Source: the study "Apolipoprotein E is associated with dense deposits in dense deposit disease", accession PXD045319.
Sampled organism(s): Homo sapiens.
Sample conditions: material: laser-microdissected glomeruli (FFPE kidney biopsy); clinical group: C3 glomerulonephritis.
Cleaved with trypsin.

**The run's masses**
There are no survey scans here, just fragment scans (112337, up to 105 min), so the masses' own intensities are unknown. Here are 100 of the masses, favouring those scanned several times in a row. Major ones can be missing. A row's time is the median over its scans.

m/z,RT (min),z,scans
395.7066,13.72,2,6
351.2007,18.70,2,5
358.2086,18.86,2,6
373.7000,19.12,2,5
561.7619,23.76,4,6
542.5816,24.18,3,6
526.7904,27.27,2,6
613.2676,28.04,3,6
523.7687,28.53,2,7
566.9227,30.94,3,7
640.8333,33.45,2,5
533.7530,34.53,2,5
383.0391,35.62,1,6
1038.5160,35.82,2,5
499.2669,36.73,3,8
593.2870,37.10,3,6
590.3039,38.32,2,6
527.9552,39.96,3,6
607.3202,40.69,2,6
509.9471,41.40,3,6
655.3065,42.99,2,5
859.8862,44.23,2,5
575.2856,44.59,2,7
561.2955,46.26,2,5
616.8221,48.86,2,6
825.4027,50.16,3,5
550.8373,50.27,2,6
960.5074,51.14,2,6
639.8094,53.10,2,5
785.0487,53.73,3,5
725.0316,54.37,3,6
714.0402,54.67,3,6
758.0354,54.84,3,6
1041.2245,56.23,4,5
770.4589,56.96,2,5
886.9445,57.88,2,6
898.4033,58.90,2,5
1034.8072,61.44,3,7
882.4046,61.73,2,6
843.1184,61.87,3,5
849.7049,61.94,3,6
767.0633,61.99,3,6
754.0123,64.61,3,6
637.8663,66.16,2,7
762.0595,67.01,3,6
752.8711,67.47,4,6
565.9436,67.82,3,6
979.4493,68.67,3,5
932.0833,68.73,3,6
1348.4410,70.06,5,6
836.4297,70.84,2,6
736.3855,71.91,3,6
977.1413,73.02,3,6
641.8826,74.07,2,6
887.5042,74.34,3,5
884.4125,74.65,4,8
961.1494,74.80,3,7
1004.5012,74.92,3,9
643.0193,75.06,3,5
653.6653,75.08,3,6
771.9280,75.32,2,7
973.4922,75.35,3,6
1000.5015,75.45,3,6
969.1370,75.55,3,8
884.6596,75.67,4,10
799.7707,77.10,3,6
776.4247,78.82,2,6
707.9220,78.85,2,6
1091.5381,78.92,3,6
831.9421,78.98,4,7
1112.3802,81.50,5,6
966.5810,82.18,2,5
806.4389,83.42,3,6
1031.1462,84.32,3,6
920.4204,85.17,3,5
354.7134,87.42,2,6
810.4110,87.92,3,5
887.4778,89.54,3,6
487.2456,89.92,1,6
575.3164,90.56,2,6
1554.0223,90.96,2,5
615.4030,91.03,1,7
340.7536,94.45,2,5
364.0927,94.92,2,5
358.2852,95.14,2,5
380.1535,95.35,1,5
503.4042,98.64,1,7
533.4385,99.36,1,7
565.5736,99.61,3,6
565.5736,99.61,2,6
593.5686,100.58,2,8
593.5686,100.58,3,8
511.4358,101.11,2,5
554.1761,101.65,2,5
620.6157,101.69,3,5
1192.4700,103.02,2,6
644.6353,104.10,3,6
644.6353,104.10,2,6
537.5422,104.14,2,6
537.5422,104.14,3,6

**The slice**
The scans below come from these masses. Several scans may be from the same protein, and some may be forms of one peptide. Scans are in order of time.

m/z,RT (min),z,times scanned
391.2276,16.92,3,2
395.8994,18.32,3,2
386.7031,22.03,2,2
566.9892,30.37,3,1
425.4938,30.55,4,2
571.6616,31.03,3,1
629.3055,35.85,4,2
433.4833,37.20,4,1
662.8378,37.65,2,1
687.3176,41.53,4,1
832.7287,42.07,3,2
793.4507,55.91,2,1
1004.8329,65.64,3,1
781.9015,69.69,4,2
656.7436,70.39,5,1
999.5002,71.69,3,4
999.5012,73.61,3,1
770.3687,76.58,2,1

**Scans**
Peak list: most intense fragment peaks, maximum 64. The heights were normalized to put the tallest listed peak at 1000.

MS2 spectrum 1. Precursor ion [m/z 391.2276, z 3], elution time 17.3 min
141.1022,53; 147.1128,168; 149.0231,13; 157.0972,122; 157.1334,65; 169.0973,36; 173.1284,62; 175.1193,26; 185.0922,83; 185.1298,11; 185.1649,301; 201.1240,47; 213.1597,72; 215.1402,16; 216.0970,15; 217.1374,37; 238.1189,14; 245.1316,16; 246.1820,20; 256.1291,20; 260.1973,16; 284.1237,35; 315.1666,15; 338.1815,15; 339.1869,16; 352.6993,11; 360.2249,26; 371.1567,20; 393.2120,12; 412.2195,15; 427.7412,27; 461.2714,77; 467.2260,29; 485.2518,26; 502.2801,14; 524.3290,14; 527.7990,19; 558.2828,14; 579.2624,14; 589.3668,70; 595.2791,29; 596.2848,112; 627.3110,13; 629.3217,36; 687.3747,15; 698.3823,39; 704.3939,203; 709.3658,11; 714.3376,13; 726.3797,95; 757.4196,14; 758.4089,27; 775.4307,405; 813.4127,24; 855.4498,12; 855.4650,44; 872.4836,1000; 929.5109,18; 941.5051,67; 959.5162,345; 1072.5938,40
Putative IDs:
* VLSPADKTNVK: 0.99
Protein: Hemoglobin subunit alpha (HBA1, P69905) (or a close relative)
Peak assignments: 141.1022 -> internal PA-CO, 147.1128 -> y1, 157.0972 -> internal SP-CO, 169.0973 -> internal PA, 173.1284 -> internal LS-CO, 185.0922 -> internal SP, 185.1649 -> a2, 201.1240 -> internal LS, 213.1597 -> b2, 216.0970 -> internal TN, 238.1189 -> internal SPA-H2O, 246.1820 -> y2, 256.1291 -> internal SPA, 284.1237 -> internal PAD, 315.1666 -> internal ADK, 352.6993 -> y6++, 360.2249 -> y3, 371.1567 -> internal SPAD, 412.2195 -> internal PADK, 427.7412 -> y8-H2O++, 461.2714 -> y4, 527.7990 -> y10-H2O++, 589.3668 -> y5, 627.3110 -> internal PADKTN, 704.3939 -> y6, 757.4196 -> y7-H2O, 758.4089 -> y7-NH3, 775.4307 -> y7, 855.4498 -> y8-NH3, 872.4836 -> y8, 941.5051 -> y9-H2O, 959.5162 -> y9, 1072.5938 -> y10

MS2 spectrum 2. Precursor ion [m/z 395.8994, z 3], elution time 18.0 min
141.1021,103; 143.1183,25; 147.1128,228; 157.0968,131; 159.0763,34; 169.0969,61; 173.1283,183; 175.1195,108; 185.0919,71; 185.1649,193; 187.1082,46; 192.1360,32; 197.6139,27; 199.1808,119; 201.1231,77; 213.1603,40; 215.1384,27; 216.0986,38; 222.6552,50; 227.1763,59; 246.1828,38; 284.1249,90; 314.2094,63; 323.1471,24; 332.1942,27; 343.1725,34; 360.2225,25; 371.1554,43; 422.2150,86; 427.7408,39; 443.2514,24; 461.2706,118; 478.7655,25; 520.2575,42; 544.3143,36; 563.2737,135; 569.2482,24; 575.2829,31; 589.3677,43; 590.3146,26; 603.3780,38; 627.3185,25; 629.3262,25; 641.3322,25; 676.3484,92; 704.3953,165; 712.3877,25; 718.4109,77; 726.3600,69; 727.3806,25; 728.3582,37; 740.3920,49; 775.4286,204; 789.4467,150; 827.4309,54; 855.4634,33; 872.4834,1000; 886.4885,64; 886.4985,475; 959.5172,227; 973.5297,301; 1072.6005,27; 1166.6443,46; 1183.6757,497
Putative IDs: no reliable match

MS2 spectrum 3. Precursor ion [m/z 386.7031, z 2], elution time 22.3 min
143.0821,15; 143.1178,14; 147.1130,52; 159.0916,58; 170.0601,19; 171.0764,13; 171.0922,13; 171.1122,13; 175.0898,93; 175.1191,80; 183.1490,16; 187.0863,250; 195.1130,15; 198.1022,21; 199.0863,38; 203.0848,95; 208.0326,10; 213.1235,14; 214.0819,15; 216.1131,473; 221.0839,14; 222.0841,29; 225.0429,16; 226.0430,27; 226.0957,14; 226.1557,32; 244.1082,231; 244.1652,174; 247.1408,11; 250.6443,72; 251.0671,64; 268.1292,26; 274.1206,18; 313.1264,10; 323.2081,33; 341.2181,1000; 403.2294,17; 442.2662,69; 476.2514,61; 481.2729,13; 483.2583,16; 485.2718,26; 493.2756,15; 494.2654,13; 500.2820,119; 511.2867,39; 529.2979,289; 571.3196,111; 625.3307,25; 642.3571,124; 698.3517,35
Putative IDs:
* GWSTPPK: 0.99
Protein: Complement factor H-related protein 1 (CFHR1, Q03591) (or a close relative)
Peak assignments: 147.1130 -> y1, 159.0916 -> imm. W, 195.1130 -> internal PP, 213.1235 -> y4-NH3++, 216.1131 -> a2, 226.0957 -> b2-H2O, 226.1557 -> y2-H2O, 244.1082 -> b2, 244.1652 -> y2, 274.1206 -> internal WS, 313.1264 -> b3-H2O, 323.2081 -> y3-H2O, 341.2181 -> y3, 442.2662 -> y4, 511.2867 -> y5-H2O, 529.2979 -> y5, 698.3517 -> y6-NH3

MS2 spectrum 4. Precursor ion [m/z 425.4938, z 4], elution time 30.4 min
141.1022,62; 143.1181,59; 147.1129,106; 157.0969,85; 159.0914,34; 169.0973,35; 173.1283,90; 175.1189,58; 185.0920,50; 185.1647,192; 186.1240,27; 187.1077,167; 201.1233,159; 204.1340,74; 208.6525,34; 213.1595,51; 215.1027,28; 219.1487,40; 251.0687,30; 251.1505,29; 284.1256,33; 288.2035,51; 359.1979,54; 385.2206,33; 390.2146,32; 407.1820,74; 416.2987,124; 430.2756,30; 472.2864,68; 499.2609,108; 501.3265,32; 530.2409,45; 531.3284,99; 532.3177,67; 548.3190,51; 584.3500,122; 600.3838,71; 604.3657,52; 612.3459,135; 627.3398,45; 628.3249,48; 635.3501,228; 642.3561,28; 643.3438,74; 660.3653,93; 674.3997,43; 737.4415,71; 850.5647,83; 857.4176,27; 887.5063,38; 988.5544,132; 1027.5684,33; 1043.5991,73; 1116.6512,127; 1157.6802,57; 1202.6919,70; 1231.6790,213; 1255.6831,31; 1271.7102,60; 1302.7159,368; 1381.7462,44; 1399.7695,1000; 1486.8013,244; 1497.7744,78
Compared with scan 1, the neutral mass is about 527.29 Da heavier. Recurring here: scan 1's b2 and y1. Shifted by that mass: that scan's y3 to 887.5063 (y8 here), y4 to 988.5544 (y9 here), y5 to 1116.6512 (y10 here), y6 to 1231.6790 (y11 here), y7 to 1302.7159 (y12 here).
Putative IDs:
* VLSPADKTNVK[Methyl]AAWGK: 0.85
* something else: 0.15
Protein: Hemoglobin subunit alpha (HBA1, P69905) (or a close relative)
Peak assignments: 141.1022 -> internal PA-CO, 147.1129 -> y1, 157.0969 -> internal SP-CO, 159.0914 -> imm. W, 169.0973 -> internal PA, 173.1283 -> internal LS-CO, 185.0920 -> internal SP, 185.1647 -> a2, 186.1240 -> y2-H2O, 187.1077 -> y2-NH3, 201.1233 -> internal LS, 204.1340 -> y2, 213.1595 -> b2, 284.1256 -> internal PAD, 390.2146 -> y3, 643.3438 -> y12-NH3++, 674.3997 -> y6, 887.5063 -> y8, 988.5544 -> y9, 1116.6512 -> y10, 1231.6790 -> y11, 1302.7159 -> y12, 1381.7462 -> y13-H2O, 1399.7695 -> y13, 1486.8013 -> y14

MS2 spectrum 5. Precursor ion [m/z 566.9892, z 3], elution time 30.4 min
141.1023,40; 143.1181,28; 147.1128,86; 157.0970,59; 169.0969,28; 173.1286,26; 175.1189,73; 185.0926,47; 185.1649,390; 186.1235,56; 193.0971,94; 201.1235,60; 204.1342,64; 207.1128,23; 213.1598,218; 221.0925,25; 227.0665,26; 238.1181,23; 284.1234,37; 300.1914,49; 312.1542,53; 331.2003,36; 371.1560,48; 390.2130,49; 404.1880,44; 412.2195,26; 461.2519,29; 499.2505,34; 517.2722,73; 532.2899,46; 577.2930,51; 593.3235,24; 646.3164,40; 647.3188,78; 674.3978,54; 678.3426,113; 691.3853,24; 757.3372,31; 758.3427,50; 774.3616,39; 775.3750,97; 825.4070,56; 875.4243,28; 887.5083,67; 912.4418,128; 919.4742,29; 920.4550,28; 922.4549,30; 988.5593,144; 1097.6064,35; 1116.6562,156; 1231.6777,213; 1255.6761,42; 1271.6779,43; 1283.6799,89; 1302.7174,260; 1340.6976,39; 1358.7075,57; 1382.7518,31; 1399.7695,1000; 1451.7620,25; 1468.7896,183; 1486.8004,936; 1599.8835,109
Same neutral mass as scan 4, in a different charge state and at about the same time. Shared peaks include that scan's y6, y8, y9, y10, y11, y12, y13 and y14.
Putative IDs:
* VLSPADKTNVK[Methyl]AAWGK: 0.90
Protein: Hemoglobin subunit alpha (HBA1, P69905) (or a close relative)
Peak assignments: 141.1023 -> internal PA-CO, 147.1128 -> y1, 157.0970 -> internal SP-CO, 169.0969 -> internal PA, 173.1286 -> internal LS-CO, 185.0926 -> internal SP, 185.1649 -> a2, 186.1235 -> y2-H2O, 201.1235 -> internal LS, 204.1342 -> y2, 213.1598 -> b2, 284.1234 -> internal PAD, 300.1914 -> b3, 371.1560 -> internal SPAD, 390.2130 -> y3, 412.2195 -> internal PADK, 461.2519 -> y4, 532.2899 -> y5, 674.3978 -> y6, 691.3853 -> y13-H2O++, 887.5083 -> y8, 988.5593 -> y9, 1116.6562 -> y10, 1231.6777 -> y11, 1302.7174 -> y12, 1382.7518 -> y13-NH3, 1399.7695 -> y13, 1468.7896 -> y14-H2O, 1486.8004 -> y14, 1599.8835 -> y15

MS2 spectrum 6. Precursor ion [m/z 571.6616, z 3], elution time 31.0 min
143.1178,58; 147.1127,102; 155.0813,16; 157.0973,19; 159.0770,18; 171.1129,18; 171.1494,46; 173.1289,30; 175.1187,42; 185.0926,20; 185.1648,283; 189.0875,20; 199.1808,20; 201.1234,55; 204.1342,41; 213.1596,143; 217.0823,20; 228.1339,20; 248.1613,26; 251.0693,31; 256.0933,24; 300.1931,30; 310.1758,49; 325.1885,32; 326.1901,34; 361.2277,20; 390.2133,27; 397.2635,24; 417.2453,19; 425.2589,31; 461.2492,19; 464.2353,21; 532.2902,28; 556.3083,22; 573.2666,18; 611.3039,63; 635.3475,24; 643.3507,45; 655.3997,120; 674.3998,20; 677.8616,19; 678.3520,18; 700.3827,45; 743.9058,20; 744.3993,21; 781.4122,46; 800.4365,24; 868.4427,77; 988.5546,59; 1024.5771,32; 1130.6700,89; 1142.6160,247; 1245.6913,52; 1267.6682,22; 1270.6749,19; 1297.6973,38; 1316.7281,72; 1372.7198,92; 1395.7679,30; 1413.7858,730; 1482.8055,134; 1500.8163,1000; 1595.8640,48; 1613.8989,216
Against scan 4, this peptide measures about 14.02 Da heavier. Recurring here: scan 4's b2, y1, y2, y3, y6 and y9. Shifted by that mass: that scan's y10 to 1130.6700, y11 to 1245.6913, y12 to 1316.7281, y13 to 1413.7858, y14 to 1500.8163.
Putative IDs:
* VLSPADK[Methyl]TNVK[Methyl]AAWGK: 0.90
Protein: Hemoglobin subunit alpha (HBA1, P69905) (or a close relative)
Peak assignments: 147.1127 -> y1, 157.0973 -> internal SP-CO, 173.1289 -> internal LS-CO, 185.0926 -> internal SP, 185.1648 -> a2, 201.1234 -> internal LS, 204.1342 -> y2, 213.1596 -> b2, 300.1931 -> b3, 390.2133 -> y3, 461.2492 -> y4, 532.2902 -> y5, 674.3998 -> y6, 988.5546 -> y9, 1130.6700 -> y10, 1245.6913 -> y11, 1316.7281 -> y12, 1395.7679 -> y13-H2O, 1413.7858 -> y13, 1482.8055 -> y14-H2O, 1500.8163 -> y14, 1613.8989 -> y15

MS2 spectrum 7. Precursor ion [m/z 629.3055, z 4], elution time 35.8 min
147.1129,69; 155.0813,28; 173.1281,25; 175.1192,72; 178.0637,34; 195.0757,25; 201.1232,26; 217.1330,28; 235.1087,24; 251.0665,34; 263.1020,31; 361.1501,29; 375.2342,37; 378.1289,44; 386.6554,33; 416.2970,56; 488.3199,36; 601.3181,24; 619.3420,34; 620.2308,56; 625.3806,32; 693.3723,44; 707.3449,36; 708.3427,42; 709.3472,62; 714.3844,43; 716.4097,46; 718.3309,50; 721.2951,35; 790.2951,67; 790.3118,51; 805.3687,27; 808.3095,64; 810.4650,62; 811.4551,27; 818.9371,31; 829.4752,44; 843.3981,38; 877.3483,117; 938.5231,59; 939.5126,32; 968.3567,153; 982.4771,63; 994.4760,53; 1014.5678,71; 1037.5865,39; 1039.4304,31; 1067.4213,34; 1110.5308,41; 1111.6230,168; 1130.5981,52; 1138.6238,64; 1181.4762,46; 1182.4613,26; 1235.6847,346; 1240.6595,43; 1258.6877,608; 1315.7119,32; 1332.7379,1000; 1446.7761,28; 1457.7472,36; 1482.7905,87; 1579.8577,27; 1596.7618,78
Putative IDs:
* C[Carbamidomethyl]RSTDTSC[Carbamidomethyl]VNPPTVQNAHILSR picked at isotope +1: 0.99
Protein: Complement factor H-related protein 1 (CFHR1, Q03591)
Peak assignments: 173.1281 -> internal TV-CO, 175.1192 -> y1, 201.1232 -> internal TV, 361.1501 -> b6++, 375.2342 -> y3, 488.3199 -> y4, 625.3806 -> y5, 721.2951 -> b6, 790.3118 -> b7-H2O, 810.4650 -> y7, 938.5231 -> y8, 968.3567 -> b8, 1037.5865 -> y9, 1039.4304 -> a9, 1067.4213 -> b9, 1138.6238 -> y10, 1181.4762 -> b10, 1235.6847 -> y11, 1315.7119 -> y12-NH3, 1332.7379 -> y12, 1446.7761 -> y13

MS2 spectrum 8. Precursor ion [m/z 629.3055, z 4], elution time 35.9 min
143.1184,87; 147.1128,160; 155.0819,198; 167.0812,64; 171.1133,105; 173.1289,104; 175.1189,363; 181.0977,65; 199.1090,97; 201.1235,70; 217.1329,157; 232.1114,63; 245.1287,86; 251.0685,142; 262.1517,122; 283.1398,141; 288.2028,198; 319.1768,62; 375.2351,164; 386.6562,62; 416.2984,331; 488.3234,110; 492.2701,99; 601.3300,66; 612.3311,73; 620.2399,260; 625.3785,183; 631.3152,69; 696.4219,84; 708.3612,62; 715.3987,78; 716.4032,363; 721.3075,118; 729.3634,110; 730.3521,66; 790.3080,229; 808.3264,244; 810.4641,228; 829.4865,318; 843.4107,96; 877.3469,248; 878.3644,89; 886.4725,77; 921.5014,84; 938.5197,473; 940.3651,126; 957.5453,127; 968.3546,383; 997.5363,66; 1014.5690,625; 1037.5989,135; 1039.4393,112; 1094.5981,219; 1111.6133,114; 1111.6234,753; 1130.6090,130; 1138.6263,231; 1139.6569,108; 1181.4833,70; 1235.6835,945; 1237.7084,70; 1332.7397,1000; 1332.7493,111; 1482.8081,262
Putative IDs:
* C[Carbamidomethyl]RSTDTSC[Carbamidomethyl]VNPPTVQNAHILSR picked at isotope +1: 0.99
Protein: Complement factor H-related protein 1 (CFHR1, Q03591)
Peak assignments: 171.1133 -> internal PT-CO, 173.1289 -> internal TV-CO, 175.1189 -> y1, 181.0977 -> internal PT-H2O, 199.1090 -> internal PT, 201.1235 -> internal TV, 245.1287 -> y2-NH3, 262.1517 -> y2, 375.2351 -> y3, 488.3234 -> y4, 620.2399 -> b5, 625.3785 -> y5, 696.4219 -> y6, 721.3075 -> b6, 790.3080 -> b7-H2O, 808.3264 -> b7, 810.4641 -> y7, 921.5014 -> y8-NH3, 938.5197 -> y8, 940.3651 -> a8, 968.3546 -> b8, 1037.5989 -> y9, 1138.6263 -> y10, 1181.4833 -> b10, 1235.6835 -> y11, 1332.7397 -> y12

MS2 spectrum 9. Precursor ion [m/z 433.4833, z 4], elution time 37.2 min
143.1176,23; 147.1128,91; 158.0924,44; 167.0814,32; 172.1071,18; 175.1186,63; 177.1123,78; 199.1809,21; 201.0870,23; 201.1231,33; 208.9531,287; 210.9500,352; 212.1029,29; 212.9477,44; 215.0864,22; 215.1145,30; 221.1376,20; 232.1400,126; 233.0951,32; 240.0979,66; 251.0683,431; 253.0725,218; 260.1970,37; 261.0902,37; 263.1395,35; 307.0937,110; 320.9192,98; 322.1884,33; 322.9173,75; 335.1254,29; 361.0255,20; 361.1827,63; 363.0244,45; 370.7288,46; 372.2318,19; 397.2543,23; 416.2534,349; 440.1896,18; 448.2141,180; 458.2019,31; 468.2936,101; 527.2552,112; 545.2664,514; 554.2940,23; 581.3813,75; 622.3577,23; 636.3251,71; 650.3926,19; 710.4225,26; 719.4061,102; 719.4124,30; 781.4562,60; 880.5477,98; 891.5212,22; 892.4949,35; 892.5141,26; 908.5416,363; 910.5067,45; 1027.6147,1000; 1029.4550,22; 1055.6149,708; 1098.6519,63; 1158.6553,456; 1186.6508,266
Putative IDs:
* LRLSNRPAFMPSEGR: 0.99
Protein: Alpha-actinin-1 (ACTN1, P12814)
Peak assignments: 158.0924 -> y1-NH3, 175.1186 -> y1, 215.1145 -> y2-NH3, 232.1400 -> y2, 361.1827 -> y3, 370.7288 -> b6++, 448.2141 -> y4, 527.2552 -> y5-H2O, 545.2664 -> y5, 880.5477 -> a8, 891.5212 -> b8-NH3, 908.5416 -> b8, 1027.6147 -> a9, 1055.6149 -> b9, 1158.6553 -> a10, 1186.6508 -> b10

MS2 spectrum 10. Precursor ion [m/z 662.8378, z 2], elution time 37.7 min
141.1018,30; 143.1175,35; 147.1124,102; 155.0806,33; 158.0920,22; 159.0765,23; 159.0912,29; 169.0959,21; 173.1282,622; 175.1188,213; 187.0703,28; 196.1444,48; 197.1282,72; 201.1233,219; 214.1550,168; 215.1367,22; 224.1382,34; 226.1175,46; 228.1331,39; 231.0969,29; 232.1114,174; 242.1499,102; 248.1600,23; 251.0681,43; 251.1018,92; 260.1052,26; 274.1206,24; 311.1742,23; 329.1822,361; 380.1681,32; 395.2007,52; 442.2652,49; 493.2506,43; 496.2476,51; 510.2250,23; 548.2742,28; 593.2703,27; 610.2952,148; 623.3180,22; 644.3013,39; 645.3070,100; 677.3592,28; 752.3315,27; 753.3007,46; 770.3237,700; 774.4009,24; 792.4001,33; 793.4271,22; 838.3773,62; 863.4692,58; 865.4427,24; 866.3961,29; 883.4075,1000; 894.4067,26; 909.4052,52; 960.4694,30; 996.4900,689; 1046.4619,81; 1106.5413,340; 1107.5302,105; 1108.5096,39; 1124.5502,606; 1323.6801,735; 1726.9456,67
Putative IDs:
* TVQIIC[Carbamidomethyl]NTGYR: 0.99
Protein: Complement factor H-related protein 1 (CFHR1, Q03591) (or a close relative)
Peak assignments: 158.0920 -> y1-NH3, 159.0765 -> internal TG, 173.1282 -> a2, 175.1188 -> y1, 201.1233 -> b2, 214.1550 -> internal QI-CO, 228.1331 -> internal VQ, 242.1499 -> internal QI, 274.1206 -> internal IC[Carbamidomethyl], 311.1742 -> b3-H2O, 329.1822 -> b3, 395.2007 -> y3, 442.2652 -> b4, 496.2476 -> y4, 593.2703 -> y5-NH3, 610.2952 -> y5, 753.3007 -> y6-NH3, 770.3237 -> y6, 883.4075 -> y7, 996.4900 -> y8, 1106.5413 -> y9-H2O, 1107.5302 -> y9-NH3, 1124.5502 -> y9

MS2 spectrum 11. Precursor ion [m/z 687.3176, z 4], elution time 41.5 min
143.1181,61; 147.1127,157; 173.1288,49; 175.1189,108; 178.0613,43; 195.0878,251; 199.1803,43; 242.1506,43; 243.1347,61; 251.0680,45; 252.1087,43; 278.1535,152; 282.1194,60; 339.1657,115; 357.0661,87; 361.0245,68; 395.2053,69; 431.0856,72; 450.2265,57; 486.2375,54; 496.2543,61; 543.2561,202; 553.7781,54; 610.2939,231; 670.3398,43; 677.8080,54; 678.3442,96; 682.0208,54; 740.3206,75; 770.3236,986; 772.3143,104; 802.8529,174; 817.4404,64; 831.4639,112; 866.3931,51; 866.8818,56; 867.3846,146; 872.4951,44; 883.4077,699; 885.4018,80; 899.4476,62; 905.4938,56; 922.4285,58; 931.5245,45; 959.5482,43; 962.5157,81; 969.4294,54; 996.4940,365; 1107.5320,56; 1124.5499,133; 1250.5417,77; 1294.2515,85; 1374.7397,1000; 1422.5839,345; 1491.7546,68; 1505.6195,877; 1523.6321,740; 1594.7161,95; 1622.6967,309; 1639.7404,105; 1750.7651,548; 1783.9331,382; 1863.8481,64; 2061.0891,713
Relative to scan 10, the neutral mass is about 1421.58 Da heavier. The peaks in common include scan 10's y1, y3, y4, y5, y6, y7, y8 and y9. Moved by the same mass: scan 10's b2 to 1622.6967 (b16 here), b3 to 1750.7651 (b17 here), b4 to 1863.8481 (b18 here).
Putative IDs:
* GHSESSGQTHLEGDTVQIIC[Carbamidomethyl]NTGYR: 0.99
Protein: Complement factor H-related protein 1 (CFHR1, Q03591) (or a close relative)
Peak assignments: 175.1189 -> y1, 195.0878 -> b2, 242.1506 -> internal QI, 243.1347 -> internal LE, 282.1194 -> b3, 395.2053 -> y3, 496.2543 -> y4, 553.7781 -> y9-H2O++, 610.2939 -> y5, 770.3236 -> y6, 802.8529 -> b16-H2O++, 866.8818 -> b17-H2O++, 883.4077 -> y7, 996.4940 -> y8, 1107.5320 -> y9-NH3, 1124.5499 -> y9, 1250.5417 -> b12, 1422.5839 -> b14, 1505.6195 -> b15-H2O, 1523.6321 -> b15, 1594.7161 -> a16, 1622.6967 -> b16, 1750.7651 -> b17, 1863.8481 -> b18

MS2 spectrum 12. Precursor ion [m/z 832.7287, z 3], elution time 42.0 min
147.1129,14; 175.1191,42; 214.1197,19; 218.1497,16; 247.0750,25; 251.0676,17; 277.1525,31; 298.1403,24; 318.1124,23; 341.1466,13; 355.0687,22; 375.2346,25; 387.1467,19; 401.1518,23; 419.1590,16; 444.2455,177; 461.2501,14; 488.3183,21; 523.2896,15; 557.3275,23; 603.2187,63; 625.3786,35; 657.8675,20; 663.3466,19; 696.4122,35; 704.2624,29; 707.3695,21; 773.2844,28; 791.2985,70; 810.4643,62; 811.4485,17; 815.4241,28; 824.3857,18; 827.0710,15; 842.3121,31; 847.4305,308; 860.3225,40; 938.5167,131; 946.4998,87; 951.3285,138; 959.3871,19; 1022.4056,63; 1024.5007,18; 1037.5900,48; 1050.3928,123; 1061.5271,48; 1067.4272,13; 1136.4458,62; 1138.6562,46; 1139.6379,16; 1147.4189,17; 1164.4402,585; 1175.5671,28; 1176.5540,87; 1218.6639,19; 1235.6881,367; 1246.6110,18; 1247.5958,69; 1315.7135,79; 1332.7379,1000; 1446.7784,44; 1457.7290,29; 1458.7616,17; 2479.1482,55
Putative IDs:
* C[Pyro-carbamidomethyl]RSTDTSC[Carbamidomethyl]VNPPTVQNAHILSR: 0.70
* something else: 0.30
Protein: Complement factor H-related protein 1 (CFHR1, Q03591), if the peptide is right
Peak assignments: 175.1191 -> y1, 214.1197 -> internal VN, 375.2346 -> y3, 387.1467 -> b3, 461.2501 -> y8-NH3++, 488.3183 -> y4, 523.2896 -> internal PPTVQ, 603.2187 -> b5, 625.3786 -> y5, 657.8675 -> y12-H2O++, 696.4122 -> y6, 704.2624 -> b6, 773.2844 -> b7-H2O, 791.2985 -> b7, 810.4643 -> y7, 938.5167 -> y8, 951.3285 -> b8, 1022.4056 -> a9, 1037.5900 -> y9, 1050.3928 -> b9, 1136.4458 -> a10, 1147.4189 -> b10-NH3, 1164.4402 -> b10, 1218.6639 -> y11-NH3, 1235.6881 -> y11, 1315.7135 -> y12-NH3, 1332.7379 -> y12, 1446.7784 -> y13

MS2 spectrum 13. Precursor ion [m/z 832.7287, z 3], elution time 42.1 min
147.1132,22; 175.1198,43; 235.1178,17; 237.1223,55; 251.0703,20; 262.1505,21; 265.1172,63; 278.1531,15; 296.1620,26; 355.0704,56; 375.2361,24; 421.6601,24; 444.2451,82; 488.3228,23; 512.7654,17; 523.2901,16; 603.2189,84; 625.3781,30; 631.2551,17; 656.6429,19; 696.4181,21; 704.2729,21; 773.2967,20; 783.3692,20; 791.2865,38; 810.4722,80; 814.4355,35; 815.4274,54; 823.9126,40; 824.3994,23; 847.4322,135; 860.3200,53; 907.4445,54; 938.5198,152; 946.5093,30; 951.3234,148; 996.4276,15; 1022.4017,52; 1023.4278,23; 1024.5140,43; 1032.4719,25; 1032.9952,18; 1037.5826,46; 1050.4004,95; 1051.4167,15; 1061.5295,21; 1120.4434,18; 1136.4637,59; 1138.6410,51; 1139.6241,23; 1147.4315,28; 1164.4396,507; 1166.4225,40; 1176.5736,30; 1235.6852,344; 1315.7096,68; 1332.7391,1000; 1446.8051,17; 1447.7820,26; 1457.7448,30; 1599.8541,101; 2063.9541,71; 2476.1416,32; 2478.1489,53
Putative IDs:
* C[Pyro-carbamidomethyl]RSTDTSC[Carbamidomethyl]VNPPTVQNAHILSR: 0.70
* something else: 0.30
Protein: Complement factor H-related protein 1 (CFHR1, Q03591), if the peptide is right
Peak assignments: 175.1198 -> y1, 262.1505 -> y2, 278.1531 -> internal PPT-H2O, 296.1620 -> internal PPT, 375.2361 -> y3, 488.3228 -> y4, 523.2901 -> internal PPTVQ, 603.2189 -> b5, 625.3781 -> y5, 631.2551 -> b11++, 696.4181 -> y6, 704.2729 -> b6, 773.2967 -> b7-H2O, 791.2865 -> b7, 810.4722 -> y7, 938.5198 -> y8, 951.3234 -> b8, 996.4276 -> b18-NH3++, 1022.4017 -> a9, 1037.5826 -> y9, 1050.4004 -> b9, 1138.6410 -> y10, 1147.4315 -> b10-NH3, 1164.4396 -> b10, 1235.6852 -> y11, 1315.7096 -> y12-NH3, 1332.7391 -> y12, 1446.8051 -> y13

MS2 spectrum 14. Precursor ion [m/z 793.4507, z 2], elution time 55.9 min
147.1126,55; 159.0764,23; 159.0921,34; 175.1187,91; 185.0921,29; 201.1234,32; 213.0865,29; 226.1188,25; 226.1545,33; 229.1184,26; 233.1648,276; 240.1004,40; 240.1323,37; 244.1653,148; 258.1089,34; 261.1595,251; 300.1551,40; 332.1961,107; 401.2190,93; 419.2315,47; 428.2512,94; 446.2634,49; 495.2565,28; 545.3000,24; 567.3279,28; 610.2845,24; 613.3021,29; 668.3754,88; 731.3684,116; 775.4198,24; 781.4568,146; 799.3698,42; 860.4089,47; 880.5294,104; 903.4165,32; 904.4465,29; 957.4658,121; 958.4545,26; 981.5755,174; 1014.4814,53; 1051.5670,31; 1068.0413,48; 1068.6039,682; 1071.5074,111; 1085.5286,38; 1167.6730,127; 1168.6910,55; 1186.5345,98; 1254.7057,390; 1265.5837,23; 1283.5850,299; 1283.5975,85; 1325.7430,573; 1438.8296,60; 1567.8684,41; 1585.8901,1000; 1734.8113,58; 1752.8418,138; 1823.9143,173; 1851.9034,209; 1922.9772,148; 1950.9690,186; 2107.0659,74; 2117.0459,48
Putative IDs:
* FLASVSTVLTSK[Methyl]YR: 0.85
* something else: 0.15
Protein: Hemoglobin subunit alpha (HBA1, P69905) (or a close relative)
Peak assignments: 159.0764 -> internal AS, 175.1187 -> y1, 201.1234 -> internal TV, 233.1648 -> a2, 261.1595 -> b2, 332.1961 -> b3, 401.2190 -> b4-H2O, 419.2315 -> b4, 567.3279 -> y4, 668.3754 -> y5, 781.4568 -> y6, 880.5294 -> y7, 981.5755 -> y8, 1051.5670 -> y9-NH3, 1068.6039 -> y9, 1167.6730 -> y10, 1254.7057 -> y11, 1325.7430 -> y12, 1438.8296 -> y13, 1585.8901 -> parent

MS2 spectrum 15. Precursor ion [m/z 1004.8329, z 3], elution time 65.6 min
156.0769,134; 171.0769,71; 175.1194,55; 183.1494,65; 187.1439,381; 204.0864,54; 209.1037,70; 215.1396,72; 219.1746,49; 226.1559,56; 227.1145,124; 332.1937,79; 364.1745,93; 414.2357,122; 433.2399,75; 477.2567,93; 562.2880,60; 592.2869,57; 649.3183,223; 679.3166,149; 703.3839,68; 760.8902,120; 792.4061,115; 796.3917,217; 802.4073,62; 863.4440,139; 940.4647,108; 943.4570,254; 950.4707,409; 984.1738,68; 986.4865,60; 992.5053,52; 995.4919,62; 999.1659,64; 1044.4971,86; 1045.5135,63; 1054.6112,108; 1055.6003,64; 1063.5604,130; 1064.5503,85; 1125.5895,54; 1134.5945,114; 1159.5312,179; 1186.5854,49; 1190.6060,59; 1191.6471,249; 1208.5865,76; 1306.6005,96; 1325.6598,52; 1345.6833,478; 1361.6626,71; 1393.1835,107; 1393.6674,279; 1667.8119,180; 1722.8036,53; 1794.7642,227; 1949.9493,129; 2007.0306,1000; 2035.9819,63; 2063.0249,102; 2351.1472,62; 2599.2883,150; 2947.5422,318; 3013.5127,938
Putative IDs:
* KVADALTNAVAHVDDM[Oxidation]PNALSALSDLHAH: 0.99
Protein: Hemoglobin subunit alpha (HBA1, P69905) (or a close relative)
Peak assignments: 156.0769 -> y1, 209.1037 -> y2-H2O, 227.1145 -> y2, 364.1745 -> y3, 414.2357 -> b4, 477.2567 -> y4, 592.2869 -> y5, 679.3166 -> y6, 703.3839 -> b14++, 760.8902 -> b15++, 792.4061 -> y7, 863.4440 -> y8, 950.4707 -> y9, 999.1659 -> parent-NH3+++, 1063.5604 -> y10, 1134.5945 -> y11, 1191.6471 -> b12, 1345.6833 -> y13, 1393.1835 -> y27++, 1667.8119 -> b16, 1722.8036 -> y16, 1949.9493 -> b19, 2063.0249 -> b20, 2351.1472 -> y23-CH4SO, 2599.2883 -> y25

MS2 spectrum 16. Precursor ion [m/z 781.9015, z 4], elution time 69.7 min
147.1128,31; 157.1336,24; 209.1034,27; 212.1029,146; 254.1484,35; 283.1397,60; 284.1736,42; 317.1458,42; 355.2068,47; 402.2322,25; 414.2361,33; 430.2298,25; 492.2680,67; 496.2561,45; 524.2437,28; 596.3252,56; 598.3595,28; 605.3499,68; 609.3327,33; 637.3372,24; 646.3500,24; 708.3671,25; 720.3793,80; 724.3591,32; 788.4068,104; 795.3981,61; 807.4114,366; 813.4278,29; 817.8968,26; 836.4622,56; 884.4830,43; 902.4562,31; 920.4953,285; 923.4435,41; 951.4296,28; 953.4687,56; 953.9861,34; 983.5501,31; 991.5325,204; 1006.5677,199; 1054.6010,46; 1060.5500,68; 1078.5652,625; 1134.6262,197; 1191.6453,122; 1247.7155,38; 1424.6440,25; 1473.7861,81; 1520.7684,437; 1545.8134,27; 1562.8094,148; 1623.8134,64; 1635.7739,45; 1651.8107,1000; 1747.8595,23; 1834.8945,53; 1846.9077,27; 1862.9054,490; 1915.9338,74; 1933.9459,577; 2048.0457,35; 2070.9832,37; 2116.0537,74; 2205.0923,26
Relative to scan 15, this peptide measures about 112.10 Da heavier. The peaks in common include scan 15's b4 and b12. Moved by the same mass: that scan's y16 to 1834.8945 (y17 here).
Putative IDs:
* KVADALTNAVAHVDDMPNALSALSDLHAHK: 0.99
Protein: Hemoglobin subunit alpha (HBA1, P69905) (or a close relative)
Peak assignments: 147.1128 -> y1, 209.1034 -> internal AH, 212.1029 -> internal PN, 283.1397 -> internal PNA, 284.1736 -> y2, 355.2068 -> y3, 414.2361 -> b4, 492.2680 -> y4, 596.3252 -> b12++, 598.3595 -> b6, 605.3499 -> y5, 720.3793 -> y6, 807.4114 -> y7, 817.8968 -> b16-NH3++, 884.4830 -> b9, 920.4953 -> y8, 923.4435 -> b18-NH3++, 983.5501 -> b10, 991.5325 -> y9, 1054.6010 -> b11, 1060.5500 -> y10-H2O, 1078.5652 -> y10, 1191.6453 -> b12, 1473.7861 -> y14, 1520.7684 -> b15, 1623.8134 -> a16, 1651.8107 -> b16, 1834.8945 -> y17, 1862.9054 -> b18, 1915.9338 -> b19-H2O, 1933.9459 -> b19, 2070.9832 -> y19, 2116.0537 -> b21-H2O, 2205.0923 -> b22
Probably co-isolated: TTNIQGINLLFSSR (2+, m/z 782.43): 317.1458 -> b3, 430.2298 -> b4, 609.3327 -> y5, 836.4622 -> y7, 1006.5677 -> y9, 1134.6262 -> y10, 1247.7155 -> y11

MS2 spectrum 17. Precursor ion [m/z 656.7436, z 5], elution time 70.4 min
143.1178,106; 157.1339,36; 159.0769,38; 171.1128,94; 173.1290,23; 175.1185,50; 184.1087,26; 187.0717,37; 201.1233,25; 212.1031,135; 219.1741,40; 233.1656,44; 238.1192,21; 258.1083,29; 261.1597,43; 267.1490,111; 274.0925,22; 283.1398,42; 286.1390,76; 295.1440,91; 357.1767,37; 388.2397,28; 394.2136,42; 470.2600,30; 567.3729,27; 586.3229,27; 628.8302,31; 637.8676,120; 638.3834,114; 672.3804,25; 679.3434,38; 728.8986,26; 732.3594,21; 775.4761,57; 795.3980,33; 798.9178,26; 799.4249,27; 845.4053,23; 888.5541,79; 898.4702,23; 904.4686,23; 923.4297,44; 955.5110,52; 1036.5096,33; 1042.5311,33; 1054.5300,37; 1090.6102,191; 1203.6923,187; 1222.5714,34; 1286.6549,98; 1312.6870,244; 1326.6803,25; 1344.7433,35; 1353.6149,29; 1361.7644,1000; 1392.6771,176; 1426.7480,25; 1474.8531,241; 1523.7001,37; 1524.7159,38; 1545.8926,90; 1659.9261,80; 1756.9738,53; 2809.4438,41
Putative IDs:
* VADALTNAVAHVDDMPNALSALSDLHAHK[Methyl]LR: 0.85
* something else: 0.15
Protein: Hemoglobin subunit alpha (HBA1, P69905) (or a close relative)
Peak assignments: 143.1178 -> a2, 159.0769 -> internal SA, 171.1128 -> b2, 173.1290 -> internal LS-CO, 175.1185 -> y1, 184.1087 -> internal PN-CO, 187.0717 -> internal AD, 201.1233 -> internal LS, 212.1031 -> internal PN, 258.1083 -> internal ADA, 283.1398 -> internal PNA, 286.1390 -> b3, 357.1767 -> b4, 388.2397 -> y6++, 470.2600 -> b5, 567.3729 -> y4, 637.8676 -> y11++, 672.3804 -> y12-H2O++, 775.4761 -> y6, 888.5541 -> y7, 1090.6102 -> y9, 1203.6923 -> y10, 1344.7433 -> y12-NH3, 1361.7644 -> y12, 1392.6771 -> b14, 1474.8531 -> y13, 1523.7001 -> b15, 1524.7159 -> b15 M+1, 1545.8926 -> y14, 1659.9261 -> y15, 1756.9738 -> y16

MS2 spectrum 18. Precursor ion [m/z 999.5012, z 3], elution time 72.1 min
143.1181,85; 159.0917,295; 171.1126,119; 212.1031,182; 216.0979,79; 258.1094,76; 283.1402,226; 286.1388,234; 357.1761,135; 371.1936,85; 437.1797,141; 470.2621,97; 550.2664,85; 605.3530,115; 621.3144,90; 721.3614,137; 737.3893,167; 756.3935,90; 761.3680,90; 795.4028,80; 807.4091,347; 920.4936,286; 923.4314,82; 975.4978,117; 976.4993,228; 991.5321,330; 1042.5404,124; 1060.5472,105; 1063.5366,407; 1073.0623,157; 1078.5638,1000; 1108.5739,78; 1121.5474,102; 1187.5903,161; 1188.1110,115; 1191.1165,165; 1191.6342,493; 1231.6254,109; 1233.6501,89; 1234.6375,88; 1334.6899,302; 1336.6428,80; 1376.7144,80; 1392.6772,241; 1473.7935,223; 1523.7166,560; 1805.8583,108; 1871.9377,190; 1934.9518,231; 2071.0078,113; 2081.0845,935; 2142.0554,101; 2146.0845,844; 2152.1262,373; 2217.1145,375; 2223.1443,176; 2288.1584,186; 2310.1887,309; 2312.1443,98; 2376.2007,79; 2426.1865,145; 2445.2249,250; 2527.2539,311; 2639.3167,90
Compared with scan 16, the neutral mass is about 128.10 Da lighter. The peaks in common include scan 16's y5, y7, y8, y9, y10, y14 and y19. Moved by the same mass: that scan's b4 to 286.1388 (b3 here), b6 to 470.2621 (b5 here), b9 to 756.3935 (b8 here), b12 to 1063.5366 (b11 here), b15 to 1392.6772 (b14 here).
Putative IDs:
* VADALTNAVAHVDDMPNALSALSDLHAHK: 0.99
Protein: Hemoglobin subunit alpha (HBA1, P69905) (or a close relative)
Peak assignments: 143.1181 -> a2, 171.1126 -> b2, 212.1031 -> internal PN, 216.0979 -> internal TN, 258.1094 -> internal ADA, 283.1402 -> internal PNA, 286.1388 -> b3, 357.1761 -> b4, 371.1936 -> internal ADAL, 470.2621 -> b5, 605.3530 -> y5, 737.3893 -> y14++, 756.3935 -> b8, 807.4091 -> y7, 920.4936 -> y8, 991.5321 -> y9, 1060.5472 -> y10-H2O, 1063.5366 -> b11, 1078.5638 -> y10, 1187.5903 -> b24-H2O++, 1191.6342 -> y11, 1376.7144 -> y13, 1392.6772 -> b14, 1473.7935 -> y14, 1523.7166 -> b15, 1805.8583 -> b18, 2071.0078 -> y19, 2142.0554 -> y20, 2312.1443 -> y22, 2426.1865 -> y23, 2527.2539 -> y24

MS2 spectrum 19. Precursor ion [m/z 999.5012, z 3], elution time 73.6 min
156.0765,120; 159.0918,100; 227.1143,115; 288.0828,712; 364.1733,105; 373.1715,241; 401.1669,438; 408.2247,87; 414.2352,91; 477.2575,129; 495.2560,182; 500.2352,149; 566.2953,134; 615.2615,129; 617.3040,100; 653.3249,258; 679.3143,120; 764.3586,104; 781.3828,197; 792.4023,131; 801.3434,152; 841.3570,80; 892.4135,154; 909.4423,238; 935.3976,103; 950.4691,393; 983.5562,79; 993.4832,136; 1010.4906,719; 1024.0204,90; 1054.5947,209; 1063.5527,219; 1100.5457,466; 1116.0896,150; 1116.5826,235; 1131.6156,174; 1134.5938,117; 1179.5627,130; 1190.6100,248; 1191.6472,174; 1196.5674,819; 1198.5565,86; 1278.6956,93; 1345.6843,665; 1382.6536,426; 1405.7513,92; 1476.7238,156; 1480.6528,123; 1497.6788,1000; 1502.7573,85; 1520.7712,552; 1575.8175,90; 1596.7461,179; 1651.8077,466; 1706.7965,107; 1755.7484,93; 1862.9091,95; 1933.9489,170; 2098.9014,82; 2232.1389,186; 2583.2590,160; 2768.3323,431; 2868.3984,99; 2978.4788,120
Compared with scan 15, the neutral mass is about 16.00 Da lighter. Recurring here: that scan's y3, y4, y6, y7, y9, y10, y11 and y13. Moved by the same mass: scan 15's b16 to 1651.8077, b19 to 1933.9489, y16 to 1706.7965, y25 to 2583.2590.
Putative IDs:
* KVADALTNAVAHVDDMPNALSALSDLHAH: 0.99
Protein: Hemoglobin subunit alpha (HBA1, P69905) (or a close relative)
Peak assignments: 156.0765 -> y1, 227.1143 -> y2, 364.1733 -> y3, 414.2352 -> b4, 477.2575 -> y4, 679.3143 -> y6, 792.4023 -> y7, 950.4691 -> y9, 983.5562 -> b10, 1024.0204 -> b20++, 1054.5947 -> b11, 1063.5527 -> y10, 1116.5826 -> y11-H2O, 1134.5938 -> y11, 1191.6472 -> b12, 1345.6843 -> y13, 1405.7513 -> b14, 1476.7238 -> y14, 1502.7573 -> b15-H2O, 1520.7712 -> b15, 1651.8077 -> b16, 1706.7965 -> y16, 1862.9091 -> b18, 1933.9489 -> b19, 2583.2590 -> y25, 2868.3984 -> y28

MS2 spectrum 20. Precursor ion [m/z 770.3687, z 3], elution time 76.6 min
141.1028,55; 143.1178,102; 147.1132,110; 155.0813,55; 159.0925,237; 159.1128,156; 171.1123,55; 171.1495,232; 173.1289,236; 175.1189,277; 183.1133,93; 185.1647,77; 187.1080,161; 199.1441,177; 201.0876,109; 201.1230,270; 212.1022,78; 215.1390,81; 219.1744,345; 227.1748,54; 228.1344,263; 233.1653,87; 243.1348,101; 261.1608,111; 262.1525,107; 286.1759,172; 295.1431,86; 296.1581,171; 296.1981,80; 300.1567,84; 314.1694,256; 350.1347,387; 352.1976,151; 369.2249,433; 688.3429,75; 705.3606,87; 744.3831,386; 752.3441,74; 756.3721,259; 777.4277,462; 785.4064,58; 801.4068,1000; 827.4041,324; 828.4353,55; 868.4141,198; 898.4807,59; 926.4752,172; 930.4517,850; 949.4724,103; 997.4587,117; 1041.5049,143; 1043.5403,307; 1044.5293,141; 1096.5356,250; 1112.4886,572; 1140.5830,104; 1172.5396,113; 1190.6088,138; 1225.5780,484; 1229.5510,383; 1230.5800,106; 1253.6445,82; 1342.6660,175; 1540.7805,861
Putative IDs: no reliable match
Part of the spectrum fits: SDFFLEGPFMPPR (2+, m/z 770.37): 175.1189 -> y1, 350.1347 -> b3, 369.2249 -> y3, 744.3831 -> y6, 801.4068 -> y7, 930.4517 -> y8, 1043.5403 -> y9, 1190.6088 -> y10

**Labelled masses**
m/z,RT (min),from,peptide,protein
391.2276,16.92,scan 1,VLSPADKTNVK,HBA1 (or a close relative)
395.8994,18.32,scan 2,no label,-
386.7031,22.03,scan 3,GWSTPPK,CFHR1 (or a close relative)
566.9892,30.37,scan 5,VLSPADKTNVK[Methyl]AAWGK,HBA1 (or a close relative)
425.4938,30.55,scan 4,VLSPADKTNVK[Methyl]AAWGK,HBA1 (or a close relative)
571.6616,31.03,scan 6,VLSPADK[Methyl]TNVK[Methyl]AAWGK,HBA1 (or a close relative)
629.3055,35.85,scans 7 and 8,C[Carbamidomethyl]RSTDTSC[Carbamidomethyl]VNPPTVQNAHILSR picked at isotope +1,CFHR1
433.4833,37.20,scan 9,LRLSNRPAFMPSEGR,ACTN1
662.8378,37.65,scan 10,TVQIIC[Carbamidomethyl]NTGYR,CFHR1 (or a close relative)
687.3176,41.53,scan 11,GHSESSGQTHLEGDTVQIIC[Carbamidomethyl]NTGYR,CFHR1 (or a close relative)
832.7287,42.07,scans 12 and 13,C[Pyro-carbamidomethyl]RSTDTSC[Carbamidomethyl]VNPPTVQNAHILSR (uncertain),"CFHR1, if the peptide is right"
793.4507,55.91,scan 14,FLASVSTVLTSK[Methyl]YR,HBA1 (or a close relative)
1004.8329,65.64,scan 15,KVADALTNAVAHVDDM[Oxidation]PNALSALSDLHAH,HBA1 (or a close relative)
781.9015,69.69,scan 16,KVADALTNAVAHVDDMPNALSALSDLHAHK,HBA1 (or a close relative)
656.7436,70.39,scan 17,VADALTNAVAHVDDMPNALSALSDLHAHK[Methyl]LR,HBA1 (or a close relative)
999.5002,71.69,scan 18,VADALTNAVAHVDDMPNALSALSDLHAHK,HBA1 (or a close relative)
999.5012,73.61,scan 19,KVADALTNAVAHVDDMPNALSALSDLHAH,HBA1 (or a close relative)
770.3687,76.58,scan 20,no label,-

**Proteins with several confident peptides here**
- Scans 1, 4, 5, 6, 14, 15, 16, 17, 18 and 19: 7 peptides of Hemoglobin subunit alpha (HBA1, P69905). These scans cover residues 2-17, 62-93 and 129-142 of its 142 residues.
- Scans 3, 7, 8, 10 and 11: 4 peptides of Complement factor H-related protein 1 (CFHR1, Q03591). These scans cover residues 95-119 and 133-161 of its 330 residues. 3 of the peptides could also come from a close relative. Scans 12 and 13 may belong here too.